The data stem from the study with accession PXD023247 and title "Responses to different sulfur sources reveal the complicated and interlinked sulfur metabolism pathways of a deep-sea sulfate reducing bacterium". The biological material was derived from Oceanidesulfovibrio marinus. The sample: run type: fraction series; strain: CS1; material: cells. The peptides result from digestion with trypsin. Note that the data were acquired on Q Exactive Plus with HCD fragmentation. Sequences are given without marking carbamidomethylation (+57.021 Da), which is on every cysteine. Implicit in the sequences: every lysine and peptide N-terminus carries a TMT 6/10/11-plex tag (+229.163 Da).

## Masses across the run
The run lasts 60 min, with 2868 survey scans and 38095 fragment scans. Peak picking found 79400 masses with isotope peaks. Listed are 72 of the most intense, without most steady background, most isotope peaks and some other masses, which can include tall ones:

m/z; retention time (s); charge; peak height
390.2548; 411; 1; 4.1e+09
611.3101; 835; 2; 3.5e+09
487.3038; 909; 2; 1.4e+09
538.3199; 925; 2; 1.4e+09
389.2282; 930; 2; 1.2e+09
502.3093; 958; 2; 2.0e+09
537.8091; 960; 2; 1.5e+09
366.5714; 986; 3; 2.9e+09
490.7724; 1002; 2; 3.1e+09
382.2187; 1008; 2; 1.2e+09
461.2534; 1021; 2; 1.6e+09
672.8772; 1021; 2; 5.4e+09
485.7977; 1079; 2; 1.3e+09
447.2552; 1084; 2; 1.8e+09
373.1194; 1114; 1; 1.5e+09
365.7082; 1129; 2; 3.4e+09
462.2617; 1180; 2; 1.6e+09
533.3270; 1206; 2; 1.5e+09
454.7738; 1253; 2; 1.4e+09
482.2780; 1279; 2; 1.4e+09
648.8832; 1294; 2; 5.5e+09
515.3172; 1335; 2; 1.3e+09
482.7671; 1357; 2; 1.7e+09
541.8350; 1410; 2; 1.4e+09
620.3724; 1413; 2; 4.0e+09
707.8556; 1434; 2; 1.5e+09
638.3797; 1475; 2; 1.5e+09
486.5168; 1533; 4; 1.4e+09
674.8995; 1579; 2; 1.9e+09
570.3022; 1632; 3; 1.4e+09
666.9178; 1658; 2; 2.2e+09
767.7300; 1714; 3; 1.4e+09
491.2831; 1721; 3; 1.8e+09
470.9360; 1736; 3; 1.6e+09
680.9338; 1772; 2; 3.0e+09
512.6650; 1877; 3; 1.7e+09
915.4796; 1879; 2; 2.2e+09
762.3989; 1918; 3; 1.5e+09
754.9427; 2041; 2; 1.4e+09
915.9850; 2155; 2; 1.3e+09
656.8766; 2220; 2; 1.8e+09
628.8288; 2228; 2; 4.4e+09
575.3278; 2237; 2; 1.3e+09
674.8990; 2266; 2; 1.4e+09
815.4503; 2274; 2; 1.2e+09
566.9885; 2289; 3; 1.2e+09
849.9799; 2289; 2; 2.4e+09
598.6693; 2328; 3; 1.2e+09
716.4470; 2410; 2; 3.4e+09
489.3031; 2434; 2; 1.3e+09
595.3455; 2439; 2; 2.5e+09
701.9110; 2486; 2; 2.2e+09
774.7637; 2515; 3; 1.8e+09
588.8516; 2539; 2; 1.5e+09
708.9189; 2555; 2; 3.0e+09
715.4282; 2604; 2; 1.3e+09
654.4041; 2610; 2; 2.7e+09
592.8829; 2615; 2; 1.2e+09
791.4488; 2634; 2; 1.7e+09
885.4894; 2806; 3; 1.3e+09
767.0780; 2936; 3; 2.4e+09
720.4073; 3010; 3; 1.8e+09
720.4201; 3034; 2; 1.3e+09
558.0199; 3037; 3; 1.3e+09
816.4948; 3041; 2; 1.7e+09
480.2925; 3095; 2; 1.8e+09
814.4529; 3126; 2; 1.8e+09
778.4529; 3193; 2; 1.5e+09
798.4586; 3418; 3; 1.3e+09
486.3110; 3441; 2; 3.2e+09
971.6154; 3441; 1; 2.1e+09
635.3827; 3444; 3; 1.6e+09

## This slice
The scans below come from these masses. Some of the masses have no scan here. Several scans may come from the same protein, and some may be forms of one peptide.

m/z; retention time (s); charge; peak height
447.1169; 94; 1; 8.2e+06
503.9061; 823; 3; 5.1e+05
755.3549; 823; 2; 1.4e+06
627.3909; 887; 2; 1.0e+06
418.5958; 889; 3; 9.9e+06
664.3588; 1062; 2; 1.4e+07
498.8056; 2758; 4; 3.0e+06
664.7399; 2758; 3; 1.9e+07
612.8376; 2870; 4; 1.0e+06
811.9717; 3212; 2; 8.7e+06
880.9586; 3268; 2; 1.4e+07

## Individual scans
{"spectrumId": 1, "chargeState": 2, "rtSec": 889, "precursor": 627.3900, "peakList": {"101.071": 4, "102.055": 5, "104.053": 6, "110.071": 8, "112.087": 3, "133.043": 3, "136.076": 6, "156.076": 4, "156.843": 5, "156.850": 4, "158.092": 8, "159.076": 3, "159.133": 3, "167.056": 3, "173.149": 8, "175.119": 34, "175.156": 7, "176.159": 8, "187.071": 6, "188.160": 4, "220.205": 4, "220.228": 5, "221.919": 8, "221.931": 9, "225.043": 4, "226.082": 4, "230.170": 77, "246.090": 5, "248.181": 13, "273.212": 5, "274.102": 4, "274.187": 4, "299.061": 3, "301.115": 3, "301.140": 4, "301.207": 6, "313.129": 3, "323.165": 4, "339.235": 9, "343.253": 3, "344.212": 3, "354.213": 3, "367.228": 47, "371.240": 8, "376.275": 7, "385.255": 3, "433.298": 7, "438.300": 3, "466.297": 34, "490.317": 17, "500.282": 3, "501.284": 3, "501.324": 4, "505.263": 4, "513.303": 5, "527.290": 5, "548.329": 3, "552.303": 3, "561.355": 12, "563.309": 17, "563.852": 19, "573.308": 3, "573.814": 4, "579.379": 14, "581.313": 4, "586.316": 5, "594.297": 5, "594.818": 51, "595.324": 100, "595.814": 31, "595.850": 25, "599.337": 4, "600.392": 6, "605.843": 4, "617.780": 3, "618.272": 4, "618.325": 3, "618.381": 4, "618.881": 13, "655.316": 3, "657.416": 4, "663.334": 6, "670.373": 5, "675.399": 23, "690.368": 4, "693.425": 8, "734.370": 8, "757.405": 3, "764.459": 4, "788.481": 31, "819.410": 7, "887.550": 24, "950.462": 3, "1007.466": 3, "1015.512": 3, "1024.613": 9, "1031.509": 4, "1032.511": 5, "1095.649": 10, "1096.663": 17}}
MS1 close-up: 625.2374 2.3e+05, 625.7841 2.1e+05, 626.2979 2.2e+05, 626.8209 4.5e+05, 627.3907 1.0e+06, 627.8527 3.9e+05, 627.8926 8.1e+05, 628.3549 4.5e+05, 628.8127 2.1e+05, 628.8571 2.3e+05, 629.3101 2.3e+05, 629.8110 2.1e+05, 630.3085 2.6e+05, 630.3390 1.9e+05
Interpretation: HVLNAGGK, 0.99
Peak labels:
m/z 376.275: y1+
m/z 433.298: y2+
m/z 490.317: y3+
m/z 561.355: y4+
m/z 675.399: y5+
m/z 788.481: y6+
m/z 887.550: y7+
m/z 367.228: b1+
m/z 466.297: b2+
m/z 579.379: b3+
m/z 693.425: b4+
m/z 764.459: b5+
m/z 339.235: a1+
m/z 438.300: a2+
m/z 618.381: prec-H2O++
m/z 618.881: prec-NH3++
m/z 110.071: immonium H
m/z 230.170: tag ion

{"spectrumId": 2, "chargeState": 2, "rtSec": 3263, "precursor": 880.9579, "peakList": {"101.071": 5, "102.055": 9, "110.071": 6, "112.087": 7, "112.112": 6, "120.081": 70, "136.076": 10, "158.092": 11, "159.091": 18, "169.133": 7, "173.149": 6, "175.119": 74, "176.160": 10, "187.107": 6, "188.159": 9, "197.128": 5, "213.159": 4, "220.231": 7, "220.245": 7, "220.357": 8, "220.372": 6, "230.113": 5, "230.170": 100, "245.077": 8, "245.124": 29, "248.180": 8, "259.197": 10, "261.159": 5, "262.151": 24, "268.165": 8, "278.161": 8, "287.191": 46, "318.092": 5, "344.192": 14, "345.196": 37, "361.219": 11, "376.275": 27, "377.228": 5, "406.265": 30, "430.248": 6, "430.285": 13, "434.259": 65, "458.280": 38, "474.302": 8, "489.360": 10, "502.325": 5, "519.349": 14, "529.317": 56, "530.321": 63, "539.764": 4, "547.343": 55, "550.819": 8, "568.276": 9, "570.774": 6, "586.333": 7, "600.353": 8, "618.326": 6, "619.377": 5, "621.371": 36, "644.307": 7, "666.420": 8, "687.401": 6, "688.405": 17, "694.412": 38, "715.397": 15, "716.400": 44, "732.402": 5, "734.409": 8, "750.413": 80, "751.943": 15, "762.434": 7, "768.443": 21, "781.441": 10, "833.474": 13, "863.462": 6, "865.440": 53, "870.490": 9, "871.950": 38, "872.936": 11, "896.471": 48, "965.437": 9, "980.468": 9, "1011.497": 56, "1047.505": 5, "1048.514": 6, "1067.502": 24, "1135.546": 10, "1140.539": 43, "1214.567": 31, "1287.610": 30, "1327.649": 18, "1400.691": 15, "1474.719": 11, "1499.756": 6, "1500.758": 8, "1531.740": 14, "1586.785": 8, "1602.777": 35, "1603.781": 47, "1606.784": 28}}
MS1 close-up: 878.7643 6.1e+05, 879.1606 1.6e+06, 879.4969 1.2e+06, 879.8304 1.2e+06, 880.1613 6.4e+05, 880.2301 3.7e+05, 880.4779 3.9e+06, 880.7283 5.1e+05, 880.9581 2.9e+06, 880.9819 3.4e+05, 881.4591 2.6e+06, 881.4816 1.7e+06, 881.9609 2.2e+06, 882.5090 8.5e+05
Interpretation: GFLFSDDEFLVSR, 0.99
Peak labels:
m/z 175.119: y1+
m/z 262.151: y2+
m/z 361.219: y3+
m/z 474.302: y4+
m/z 621.371: y5+
m/z 750.413: y6+
m/z 865.440: y7+
m/z 980.468: y8+
m/z 1067.502: y9+
m/z 1214.567: y10+
m/z 1327.649: y11+
m/z 1474.719: y12+
m/z 287.191: b1+
m/z 434.259: b2+
m/z 547.343: b3+
m/z 694.412: b4+
m/z 781.441: b5+
m/z 896.471: b6+
m/z 1011.497: b7+
m/z 1140.539: b8+
m/z 1287.610: b9+
m/z 1400.691: b10+
m/z 1499.756: b11+
m/z 1586.785: b12+
m/z 158.092: y1-NH3+
m/z 245.124: y2-NH3+
m/z 344.192: y3-NH3+
m/z 732.402: y6-H2O+
m/z 259.197: a1+
m/z 406.265: a2+
m/z 519.349: a3+
m/z 666.420: a4+
m/z 871.950: prec-H2O++
m/z 187.107: int VS
m/z 213.159: int LV
m/z 245.077: int DE
m/z 261.159: int FL
m/z 318.092: int SDD
m/z 102.055: immonium E
m/z 112.087: immonium R-NH3
m/z 120.081: immonium F
m/z 230.170: tag ion
m/z 1500.758: b11+ M+1

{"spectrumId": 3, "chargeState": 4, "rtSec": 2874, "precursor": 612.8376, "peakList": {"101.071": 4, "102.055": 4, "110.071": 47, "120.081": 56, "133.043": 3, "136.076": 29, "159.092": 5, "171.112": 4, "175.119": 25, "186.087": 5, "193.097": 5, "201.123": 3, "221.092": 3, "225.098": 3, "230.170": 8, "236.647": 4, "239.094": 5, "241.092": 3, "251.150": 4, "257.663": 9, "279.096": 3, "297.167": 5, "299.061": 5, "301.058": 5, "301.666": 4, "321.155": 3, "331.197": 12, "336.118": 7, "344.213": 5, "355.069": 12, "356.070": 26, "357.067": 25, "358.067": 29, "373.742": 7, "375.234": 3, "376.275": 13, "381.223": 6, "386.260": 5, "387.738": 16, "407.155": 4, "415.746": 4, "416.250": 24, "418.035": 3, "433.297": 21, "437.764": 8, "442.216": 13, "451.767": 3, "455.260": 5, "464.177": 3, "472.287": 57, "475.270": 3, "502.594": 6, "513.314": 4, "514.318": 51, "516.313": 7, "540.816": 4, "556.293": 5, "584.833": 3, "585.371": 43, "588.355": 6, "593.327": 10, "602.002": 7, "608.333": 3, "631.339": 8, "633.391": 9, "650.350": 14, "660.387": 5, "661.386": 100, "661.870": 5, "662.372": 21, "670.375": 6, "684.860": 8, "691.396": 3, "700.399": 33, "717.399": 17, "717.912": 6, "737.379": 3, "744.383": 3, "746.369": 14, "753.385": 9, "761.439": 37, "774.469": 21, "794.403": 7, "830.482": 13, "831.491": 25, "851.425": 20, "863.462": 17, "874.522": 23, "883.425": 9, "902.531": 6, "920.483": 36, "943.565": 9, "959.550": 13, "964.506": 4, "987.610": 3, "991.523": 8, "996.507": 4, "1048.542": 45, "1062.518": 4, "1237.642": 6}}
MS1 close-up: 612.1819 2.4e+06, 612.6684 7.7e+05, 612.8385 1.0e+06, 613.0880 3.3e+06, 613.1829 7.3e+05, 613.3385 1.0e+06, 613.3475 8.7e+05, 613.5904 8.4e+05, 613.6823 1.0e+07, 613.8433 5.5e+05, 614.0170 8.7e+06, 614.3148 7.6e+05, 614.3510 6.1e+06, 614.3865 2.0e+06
Interpretation: ASSLELLHSATLLHDDILDR, 0.99
Peak labels:
m/z 175.119: y1+
m/z 516.313: y4+
m/z 631.339: y5+
m/z 746.369: y6+
m/z 883.425: y7+
m/z 442.216: y7++
m/z 996.507: y8+
m/z 684.860: y12++
m/z 753.385: y13++
m/z 502.594: y13+++
m/z 475.270: b3+
m/z 588.355: b4+
m/z 717.399: b5+
m/z 830.482: b6+
m/z 943.565: b7+
m/z 540.816: b8++
m/z 670.375: b11++
m/z 744.383: y13-H2O++
m/z 717.912: b12-H2O++
m/z 608.333: prec-H2O++++
m/z 102.055: immonium E
m/z 110.071: immonium H
m/z 230.170: tag ion

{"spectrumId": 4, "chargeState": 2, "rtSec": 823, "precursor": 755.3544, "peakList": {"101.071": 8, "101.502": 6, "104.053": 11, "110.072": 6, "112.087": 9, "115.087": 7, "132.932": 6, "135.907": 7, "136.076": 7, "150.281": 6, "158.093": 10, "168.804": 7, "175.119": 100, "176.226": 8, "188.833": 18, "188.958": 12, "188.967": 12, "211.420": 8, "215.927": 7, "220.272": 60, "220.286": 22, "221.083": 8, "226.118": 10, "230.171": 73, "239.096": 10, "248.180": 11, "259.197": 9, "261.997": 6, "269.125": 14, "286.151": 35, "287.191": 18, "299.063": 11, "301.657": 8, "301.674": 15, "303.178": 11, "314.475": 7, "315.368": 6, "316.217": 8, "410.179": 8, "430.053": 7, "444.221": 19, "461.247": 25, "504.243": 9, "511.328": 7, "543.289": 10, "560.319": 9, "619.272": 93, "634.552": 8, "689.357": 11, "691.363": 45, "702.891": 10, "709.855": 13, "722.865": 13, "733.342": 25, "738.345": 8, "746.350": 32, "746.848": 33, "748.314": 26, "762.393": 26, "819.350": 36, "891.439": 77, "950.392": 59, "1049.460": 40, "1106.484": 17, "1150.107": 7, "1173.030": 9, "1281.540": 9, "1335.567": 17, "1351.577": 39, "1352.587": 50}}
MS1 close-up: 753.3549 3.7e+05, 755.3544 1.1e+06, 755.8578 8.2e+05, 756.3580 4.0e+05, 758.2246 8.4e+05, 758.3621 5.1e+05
Interpretation: GGCDEAMVGTQR, 0.99
Peak labels:
m/z 175.119: y1+
m/z 303.178: y2+
m/z 461.247: y4+
m/z 560.319: y5+
m/z 691.363: y6+
m/z 762.393: y7+
m/z 891.439: y8+
m/z 287.191: b1+
m/z 504.243: b3+
m/z 619.272: b4+
m/z 748.314: b5+
m/z 819.350: b6+
m/z 950.392: b7+
m/z 1049.460: b8+
m/z 1106.484: b9+
m/z 158.093: y1-NH3+
m/z 286.151: y2-NH3+
m/z 444.221: y4-NH3+
m/z 543.289: y5-NH3+
m/z 259.197: a1+
m/z 316.217: a2+
m/z 746.350: prec-H2O++
m/z 746.848: prec-NH3++
m/z 101.071: immonium Q
m/z 104.053: immonium M
m/z 112.087: immonium R-NH3
m/z 230.171: tag ion

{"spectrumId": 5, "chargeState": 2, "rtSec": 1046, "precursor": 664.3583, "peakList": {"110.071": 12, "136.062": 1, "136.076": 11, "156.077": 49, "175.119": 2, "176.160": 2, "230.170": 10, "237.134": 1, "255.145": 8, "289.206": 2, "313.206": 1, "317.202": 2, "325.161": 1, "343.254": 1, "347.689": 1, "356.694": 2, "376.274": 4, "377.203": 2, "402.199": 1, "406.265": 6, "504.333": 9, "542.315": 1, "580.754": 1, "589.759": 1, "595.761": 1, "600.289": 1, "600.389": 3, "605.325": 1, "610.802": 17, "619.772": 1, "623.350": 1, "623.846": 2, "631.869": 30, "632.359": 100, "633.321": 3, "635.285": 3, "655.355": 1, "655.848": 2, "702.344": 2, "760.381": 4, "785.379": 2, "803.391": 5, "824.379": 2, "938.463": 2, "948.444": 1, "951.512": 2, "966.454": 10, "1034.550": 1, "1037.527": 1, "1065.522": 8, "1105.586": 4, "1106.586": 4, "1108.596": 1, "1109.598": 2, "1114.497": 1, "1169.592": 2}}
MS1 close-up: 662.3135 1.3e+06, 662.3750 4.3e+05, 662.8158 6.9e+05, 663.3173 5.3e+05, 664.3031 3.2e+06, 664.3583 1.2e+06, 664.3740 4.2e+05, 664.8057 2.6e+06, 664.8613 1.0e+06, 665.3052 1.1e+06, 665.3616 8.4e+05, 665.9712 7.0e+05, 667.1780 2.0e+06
Interpretation: M[Oxidation]FANDQK, 0.90
Peak labels:
m/z 376.274: y1+
m/z 504.333: y2+
m/z 951.512: y6+
m/z 377.203: b1+
m/z 824.379: b5+
m/z 760.381: b5-CH4SO+
m/z 632.359: prec-CH4SO++
m/z 655.355: prec-H2O++
m/z 655.848: prec-NH3++
m/z 230.170: tag ion

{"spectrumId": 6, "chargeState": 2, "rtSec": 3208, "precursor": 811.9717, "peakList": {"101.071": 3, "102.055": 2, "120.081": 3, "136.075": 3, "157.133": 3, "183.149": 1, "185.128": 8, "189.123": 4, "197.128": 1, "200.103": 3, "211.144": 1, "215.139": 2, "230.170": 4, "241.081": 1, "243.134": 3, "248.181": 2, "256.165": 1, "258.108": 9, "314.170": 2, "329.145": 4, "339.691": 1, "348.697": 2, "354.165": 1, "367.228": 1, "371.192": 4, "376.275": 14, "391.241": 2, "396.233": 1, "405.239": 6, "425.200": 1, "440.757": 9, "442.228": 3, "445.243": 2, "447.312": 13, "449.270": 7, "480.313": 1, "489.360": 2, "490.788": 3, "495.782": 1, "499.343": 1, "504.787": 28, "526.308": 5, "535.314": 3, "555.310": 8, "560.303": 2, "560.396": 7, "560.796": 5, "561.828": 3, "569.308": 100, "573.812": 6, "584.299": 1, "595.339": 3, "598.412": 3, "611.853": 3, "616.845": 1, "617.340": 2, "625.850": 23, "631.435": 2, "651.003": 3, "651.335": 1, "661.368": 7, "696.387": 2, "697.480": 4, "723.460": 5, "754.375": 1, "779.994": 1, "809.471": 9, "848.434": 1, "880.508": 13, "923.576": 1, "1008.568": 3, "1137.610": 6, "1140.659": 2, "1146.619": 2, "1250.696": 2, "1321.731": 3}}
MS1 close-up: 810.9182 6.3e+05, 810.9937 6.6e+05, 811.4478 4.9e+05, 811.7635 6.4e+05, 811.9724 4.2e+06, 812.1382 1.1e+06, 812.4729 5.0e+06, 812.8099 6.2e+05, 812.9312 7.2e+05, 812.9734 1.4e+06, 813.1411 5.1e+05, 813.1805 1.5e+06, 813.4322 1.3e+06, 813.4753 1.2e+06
Interpretation: HLDTLAQELAIAV, 0.99
Peak labels:
m/z 189.123: y2+
m/z 367.228: b1+
m/z 480.313: b2+
m/z 595.339: b3+
m/z 696.387: b4+
m/z 809.471: b5+
m/z 880.508: b6+
m/z 440.757: b6++
m/z 1008.568: b7+
m/z 504.787: b7++
m/z 1137.610: b8+
m/z 569.308: b8++
m/z 1250.696: b9+
m/z 625.850: b9++
m/z 1321.731: b10+
m/z 661.368: b10++
m/z 495.782: b7-H2O++
m/z 560.303: b8-H2O++
m/z 560.796: b8-NH3++
m/z 616.845: b9-H2O++
m/z 617.340: b9-NH3++
m/z 157.133: int LA-CO
m/z 185.128: int LA
m/z 197.128: int TL-H2O
m/z 200.103: int AQ
m/z 215.139: int TL
m/z 243.134: int EL
m/z 256.165: int AIA
m/z 258.108: int QE
m/z 314.170: int ELA
m/z 329.145: int AQE
m/z 371.192: int QEL
m/z 442.228: int LAQE
m/z 101.071: immonium Q
m/z 102.055: immonium E
m/z 230.170: tag ion

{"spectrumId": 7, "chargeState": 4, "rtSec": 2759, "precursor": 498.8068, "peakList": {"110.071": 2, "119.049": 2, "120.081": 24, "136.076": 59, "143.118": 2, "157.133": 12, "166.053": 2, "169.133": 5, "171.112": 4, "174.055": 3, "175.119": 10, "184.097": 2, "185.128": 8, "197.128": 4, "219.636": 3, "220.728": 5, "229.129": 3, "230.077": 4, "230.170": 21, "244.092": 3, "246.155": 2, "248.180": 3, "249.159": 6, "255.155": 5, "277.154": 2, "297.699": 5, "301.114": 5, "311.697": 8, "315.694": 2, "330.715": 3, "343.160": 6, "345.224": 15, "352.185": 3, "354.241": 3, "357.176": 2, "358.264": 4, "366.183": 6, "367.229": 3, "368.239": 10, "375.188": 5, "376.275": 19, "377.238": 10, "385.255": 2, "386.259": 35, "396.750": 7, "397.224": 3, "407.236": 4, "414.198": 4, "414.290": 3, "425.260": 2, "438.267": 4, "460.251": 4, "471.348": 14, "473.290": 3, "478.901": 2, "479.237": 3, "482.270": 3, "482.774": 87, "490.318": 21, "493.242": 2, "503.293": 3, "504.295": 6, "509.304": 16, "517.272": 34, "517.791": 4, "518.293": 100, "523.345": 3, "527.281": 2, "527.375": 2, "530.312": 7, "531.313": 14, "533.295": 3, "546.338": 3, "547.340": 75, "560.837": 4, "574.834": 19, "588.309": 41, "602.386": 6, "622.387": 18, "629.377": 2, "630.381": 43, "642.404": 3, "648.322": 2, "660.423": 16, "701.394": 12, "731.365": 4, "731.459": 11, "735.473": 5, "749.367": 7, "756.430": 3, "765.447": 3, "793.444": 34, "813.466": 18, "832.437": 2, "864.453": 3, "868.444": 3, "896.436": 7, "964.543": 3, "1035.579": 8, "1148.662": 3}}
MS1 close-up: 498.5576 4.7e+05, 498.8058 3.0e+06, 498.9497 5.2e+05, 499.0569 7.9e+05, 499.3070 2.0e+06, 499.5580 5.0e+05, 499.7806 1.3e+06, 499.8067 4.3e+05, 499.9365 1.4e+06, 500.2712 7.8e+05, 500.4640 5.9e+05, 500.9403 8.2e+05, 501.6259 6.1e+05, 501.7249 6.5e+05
Interpretation: HAAILGGDALLALGNK, 0.99
Peak labels:
m/z 376.275: y1+
m/z 490.318: y2+
m/z 547.340: y3+
m/z 660.423: y4+
m/z 330.715: y4++
m/z 731.459: y5+
m/z 629.377: y11++
m/z 367.229: b1+
m/z 438.267: b2+
m/z 219.636: b2++
m/z 509.304: b3+
m/z 255.155: b3++
m/z 622.387: b4+
m/z 311.697: b4++
m/z 735.473: b5+
m/z 368.239: b5++
m/z 396.750: b6++
m/z 425.260: b7++
m/z 964.543: b8+
m/z 482.774: b8++
m/z 1035.579: b9+
m/z 518.293: b9++
m/z 1148.662: b10+
m/z 574.834: b10++
m/z 358.264: y1-H2O+
m/z 473.290: y2-NH3+
m/z 530.312: y3-NH3+
m/z 143.118: int LG-CO
m/z 157.133: int AI-CO
m/z 171.112: int LG
m/z 185.128: int AI
m/z 230.077: int GGD
m/z 244.092: int GDA
m/z 301.114: int GGDA
m/z 343.160: int LGGD
m/z 357.176: int GDAL
m/z 110.071: immonium H
m/z 230.170: tag ion

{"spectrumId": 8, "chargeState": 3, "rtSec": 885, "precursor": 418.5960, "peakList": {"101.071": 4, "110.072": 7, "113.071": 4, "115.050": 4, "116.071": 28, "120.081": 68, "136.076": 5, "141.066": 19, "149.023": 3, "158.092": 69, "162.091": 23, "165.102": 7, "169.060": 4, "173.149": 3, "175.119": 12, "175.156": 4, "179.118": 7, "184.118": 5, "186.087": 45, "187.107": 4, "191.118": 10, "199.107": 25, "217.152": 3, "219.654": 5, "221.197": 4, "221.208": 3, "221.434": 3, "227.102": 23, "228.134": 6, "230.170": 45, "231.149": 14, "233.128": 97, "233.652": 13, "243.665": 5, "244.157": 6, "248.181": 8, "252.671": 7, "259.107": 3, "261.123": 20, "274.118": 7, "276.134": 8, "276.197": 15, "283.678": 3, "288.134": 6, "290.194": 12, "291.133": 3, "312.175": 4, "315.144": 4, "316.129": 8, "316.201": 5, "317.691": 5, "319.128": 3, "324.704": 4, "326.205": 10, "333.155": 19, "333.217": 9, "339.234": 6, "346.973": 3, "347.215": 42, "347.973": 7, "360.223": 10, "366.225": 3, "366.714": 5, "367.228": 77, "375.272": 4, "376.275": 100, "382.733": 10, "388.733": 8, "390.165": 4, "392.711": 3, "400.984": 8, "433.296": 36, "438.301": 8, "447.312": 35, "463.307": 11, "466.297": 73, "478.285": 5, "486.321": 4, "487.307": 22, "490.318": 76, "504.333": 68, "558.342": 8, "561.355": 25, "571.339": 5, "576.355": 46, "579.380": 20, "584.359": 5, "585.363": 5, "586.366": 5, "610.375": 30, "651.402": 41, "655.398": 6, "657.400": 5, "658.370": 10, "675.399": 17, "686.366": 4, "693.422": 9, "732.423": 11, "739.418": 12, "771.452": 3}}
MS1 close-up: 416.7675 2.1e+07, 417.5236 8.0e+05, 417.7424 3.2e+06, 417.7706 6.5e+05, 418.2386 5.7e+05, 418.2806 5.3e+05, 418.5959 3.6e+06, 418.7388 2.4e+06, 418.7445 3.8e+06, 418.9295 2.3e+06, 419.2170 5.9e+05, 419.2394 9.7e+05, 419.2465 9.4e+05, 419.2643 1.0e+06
The same neutral mass as scan 1, at another charge and at about the same time. Shared peaks include that scan's b2+, b3+, b4+, y1+, y2+, y3+, y4+ and y5+.
Interpretation: HVLNAGGK, 0.99
Peak labels:
m/z 376.275: y1+
m/z 433.296: y2+
m/z 217.152: y2++
m/z 490.318: y3+
m/z 561.355: y4+
m/z 675.399: y5+
m/z 367.228: b1+
m/z 184.118: b1++
m/z 466.297: b2+
m/z 233.652: b2++
m/z 579.380: b3+
m/z 290.194: b3++
m/z 693.422: b4+
m/z 347.215: b4++
m/z 382.733: b5++
m/z 658.370: y5-NH3+
m/z 771.452: y6-NH3+
m/z 339.234: a1+
m/z 438.301: a2+
m/z 186.087: int AGG
m/z 110.072: immonium H
m/z 230.170: tag ion

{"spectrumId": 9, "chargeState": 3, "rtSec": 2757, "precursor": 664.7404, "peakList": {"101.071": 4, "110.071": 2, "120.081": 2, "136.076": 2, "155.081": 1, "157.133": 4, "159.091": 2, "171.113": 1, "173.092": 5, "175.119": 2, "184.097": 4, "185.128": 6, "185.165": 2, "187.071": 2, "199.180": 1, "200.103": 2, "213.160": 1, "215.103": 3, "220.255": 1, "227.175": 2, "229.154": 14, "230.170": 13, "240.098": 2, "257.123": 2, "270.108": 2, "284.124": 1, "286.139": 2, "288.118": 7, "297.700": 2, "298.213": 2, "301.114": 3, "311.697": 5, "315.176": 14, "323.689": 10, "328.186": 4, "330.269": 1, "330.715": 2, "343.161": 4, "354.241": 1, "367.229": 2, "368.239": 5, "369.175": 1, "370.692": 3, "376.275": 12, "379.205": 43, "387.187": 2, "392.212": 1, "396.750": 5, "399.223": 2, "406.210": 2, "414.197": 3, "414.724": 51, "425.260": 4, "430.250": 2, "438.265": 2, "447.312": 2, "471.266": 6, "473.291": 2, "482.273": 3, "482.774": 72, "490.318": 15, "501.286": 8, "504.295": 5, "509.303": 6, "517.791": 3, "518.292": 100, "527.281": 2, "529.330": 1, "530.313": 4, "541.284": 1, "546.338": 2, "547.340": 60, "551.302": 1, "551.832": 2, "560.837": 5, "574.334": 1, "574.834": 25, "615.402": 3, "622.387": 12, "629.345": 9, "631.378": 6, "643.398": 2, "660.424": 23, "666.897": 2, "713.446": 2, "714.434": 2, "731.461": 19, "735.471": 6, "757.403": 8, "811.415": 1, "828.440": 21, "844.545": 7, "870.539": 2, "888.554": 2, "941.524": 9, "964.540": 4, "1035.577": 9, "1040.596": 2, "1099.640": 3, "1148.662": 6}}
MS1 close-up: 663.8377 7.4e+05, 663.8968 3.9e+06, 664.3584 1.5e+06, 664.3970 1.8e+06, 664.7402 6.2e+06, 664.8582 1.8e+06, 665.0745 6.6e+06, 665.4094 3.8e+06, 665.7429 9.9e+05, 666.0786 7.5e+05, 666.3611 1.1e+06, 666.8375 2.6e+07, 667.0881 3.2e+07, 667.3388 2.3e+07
The same neutral mass as scan 7, in a different charge state and at about the same time. Recurring here: scan 7's b10+, b10++, y1+, y2+, y3+, y4+, y4++ and y5+.
Interpretation: HAAILGGDALLALGNK, 0.99
Peak labels:
m/z 376.275: y1+
m/z 490.318: y2+
m/z 547.340: y3+
m/z 660.424: y4+
m/z 330.715: y4++
m/z 731.461: y5+
m/z 844.545: y6+
m/z 367.229: b1+
m/z 438.265: b2+
m/z 509.303: b3+
m/z 622.387: b4+
m/z 311.697: b4++
m/z 735.471: b5+
m/z 368.239: b5++
m/z 396.750: b6++
m/z 425.260: b7++
m/z 964.540: b8+
m/z 482.774: b8++
m/z 1035.577: b9+
m/z 518.292: b9++
m/z 1148.662: b10+
m/z 574.834: b10++
m/z 631.378: b11++
m/z 666.897: b12++
m/z 473.291: y2-NH3+
m/z 529.330: y3-H2O+
m/z 530.313: y3-NH3+
m/z 643.398: y4-NH3+
m/z 714.434: y5-NH3+
m/z 157.133: int AI-CO
m/z 171.113: int LG
m/z 185.128: int AI
m/z 187.071: int DA
m/z 199.180: int IL-CO
m/z 227.175: int IL
m/z 298.213: int AIL
m/z 301.114: int GGDA
m/z 343.161: int LGGD
m/z 110.071: immonium H
m/z 230.170: tag ion

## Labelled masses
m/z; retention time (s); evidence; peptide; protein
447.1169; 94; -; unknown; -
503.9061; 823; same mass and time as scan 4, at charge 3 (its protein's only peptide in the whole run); GGCDEAMVGTQR; TetR/AcrR family transcriptional regulator (A0ABX6NBL0) (rests on one peptide)
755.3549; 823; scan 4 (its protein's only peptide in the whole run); GGCDEAMVGTQR; TetR/AcrR family transcriptional regulator (A0ABX6NBL0) (rests on one peptide)
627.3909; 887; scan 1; HVLNAGGK; Polyprenyl synthetase family protein (A0A6P1ZGX3)
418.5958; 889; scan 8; HVLNAGGK; Polyprenyl synthetase family protein (A0A6P1ZGX3)
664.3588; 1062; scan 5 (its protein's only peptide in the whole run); M[Oxidation]FANDQK; Transcriptional regulator (A0A6P1ZJ36) (rests on one peptide)
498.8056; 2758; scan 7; HAAILGGDALLALGNK; Polyprenyl synthetase family protein (A0A6P1ZGX3)
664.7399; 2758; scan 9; HAAILGGDALLALGNK; Polyprenyl synthetase family protein (A0A6P1ZGX3)
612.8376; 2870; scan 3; ASSLELLHSATLLHDDILDR; Polyprenyl synthetase family protein (A0A6P1ZGX3)
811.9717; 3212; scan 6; HLDTLAQELAIAV; Uncharacterized protein (A0A6P1ZH29)
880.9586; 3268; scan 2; GFLFSDDEFLVSR; Uncharacterized protein (A0A6P1ZH29)

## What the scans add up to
- Scans 1, 3, 7, 8 and 9: 3 peptides of Polyprenyl synthetase family protein (DQK91_13885, A0A6P1ZGX3). These scans cover residues 36-43, 67-86 and 103-118 of its 347 residues.
- Scans 2 and 6: 2 peptides of Uncharacterized protein (DQK91_07750, A0A6P1ZH29). These scans cover residues 277-289 and 529-541 of its 541 residues.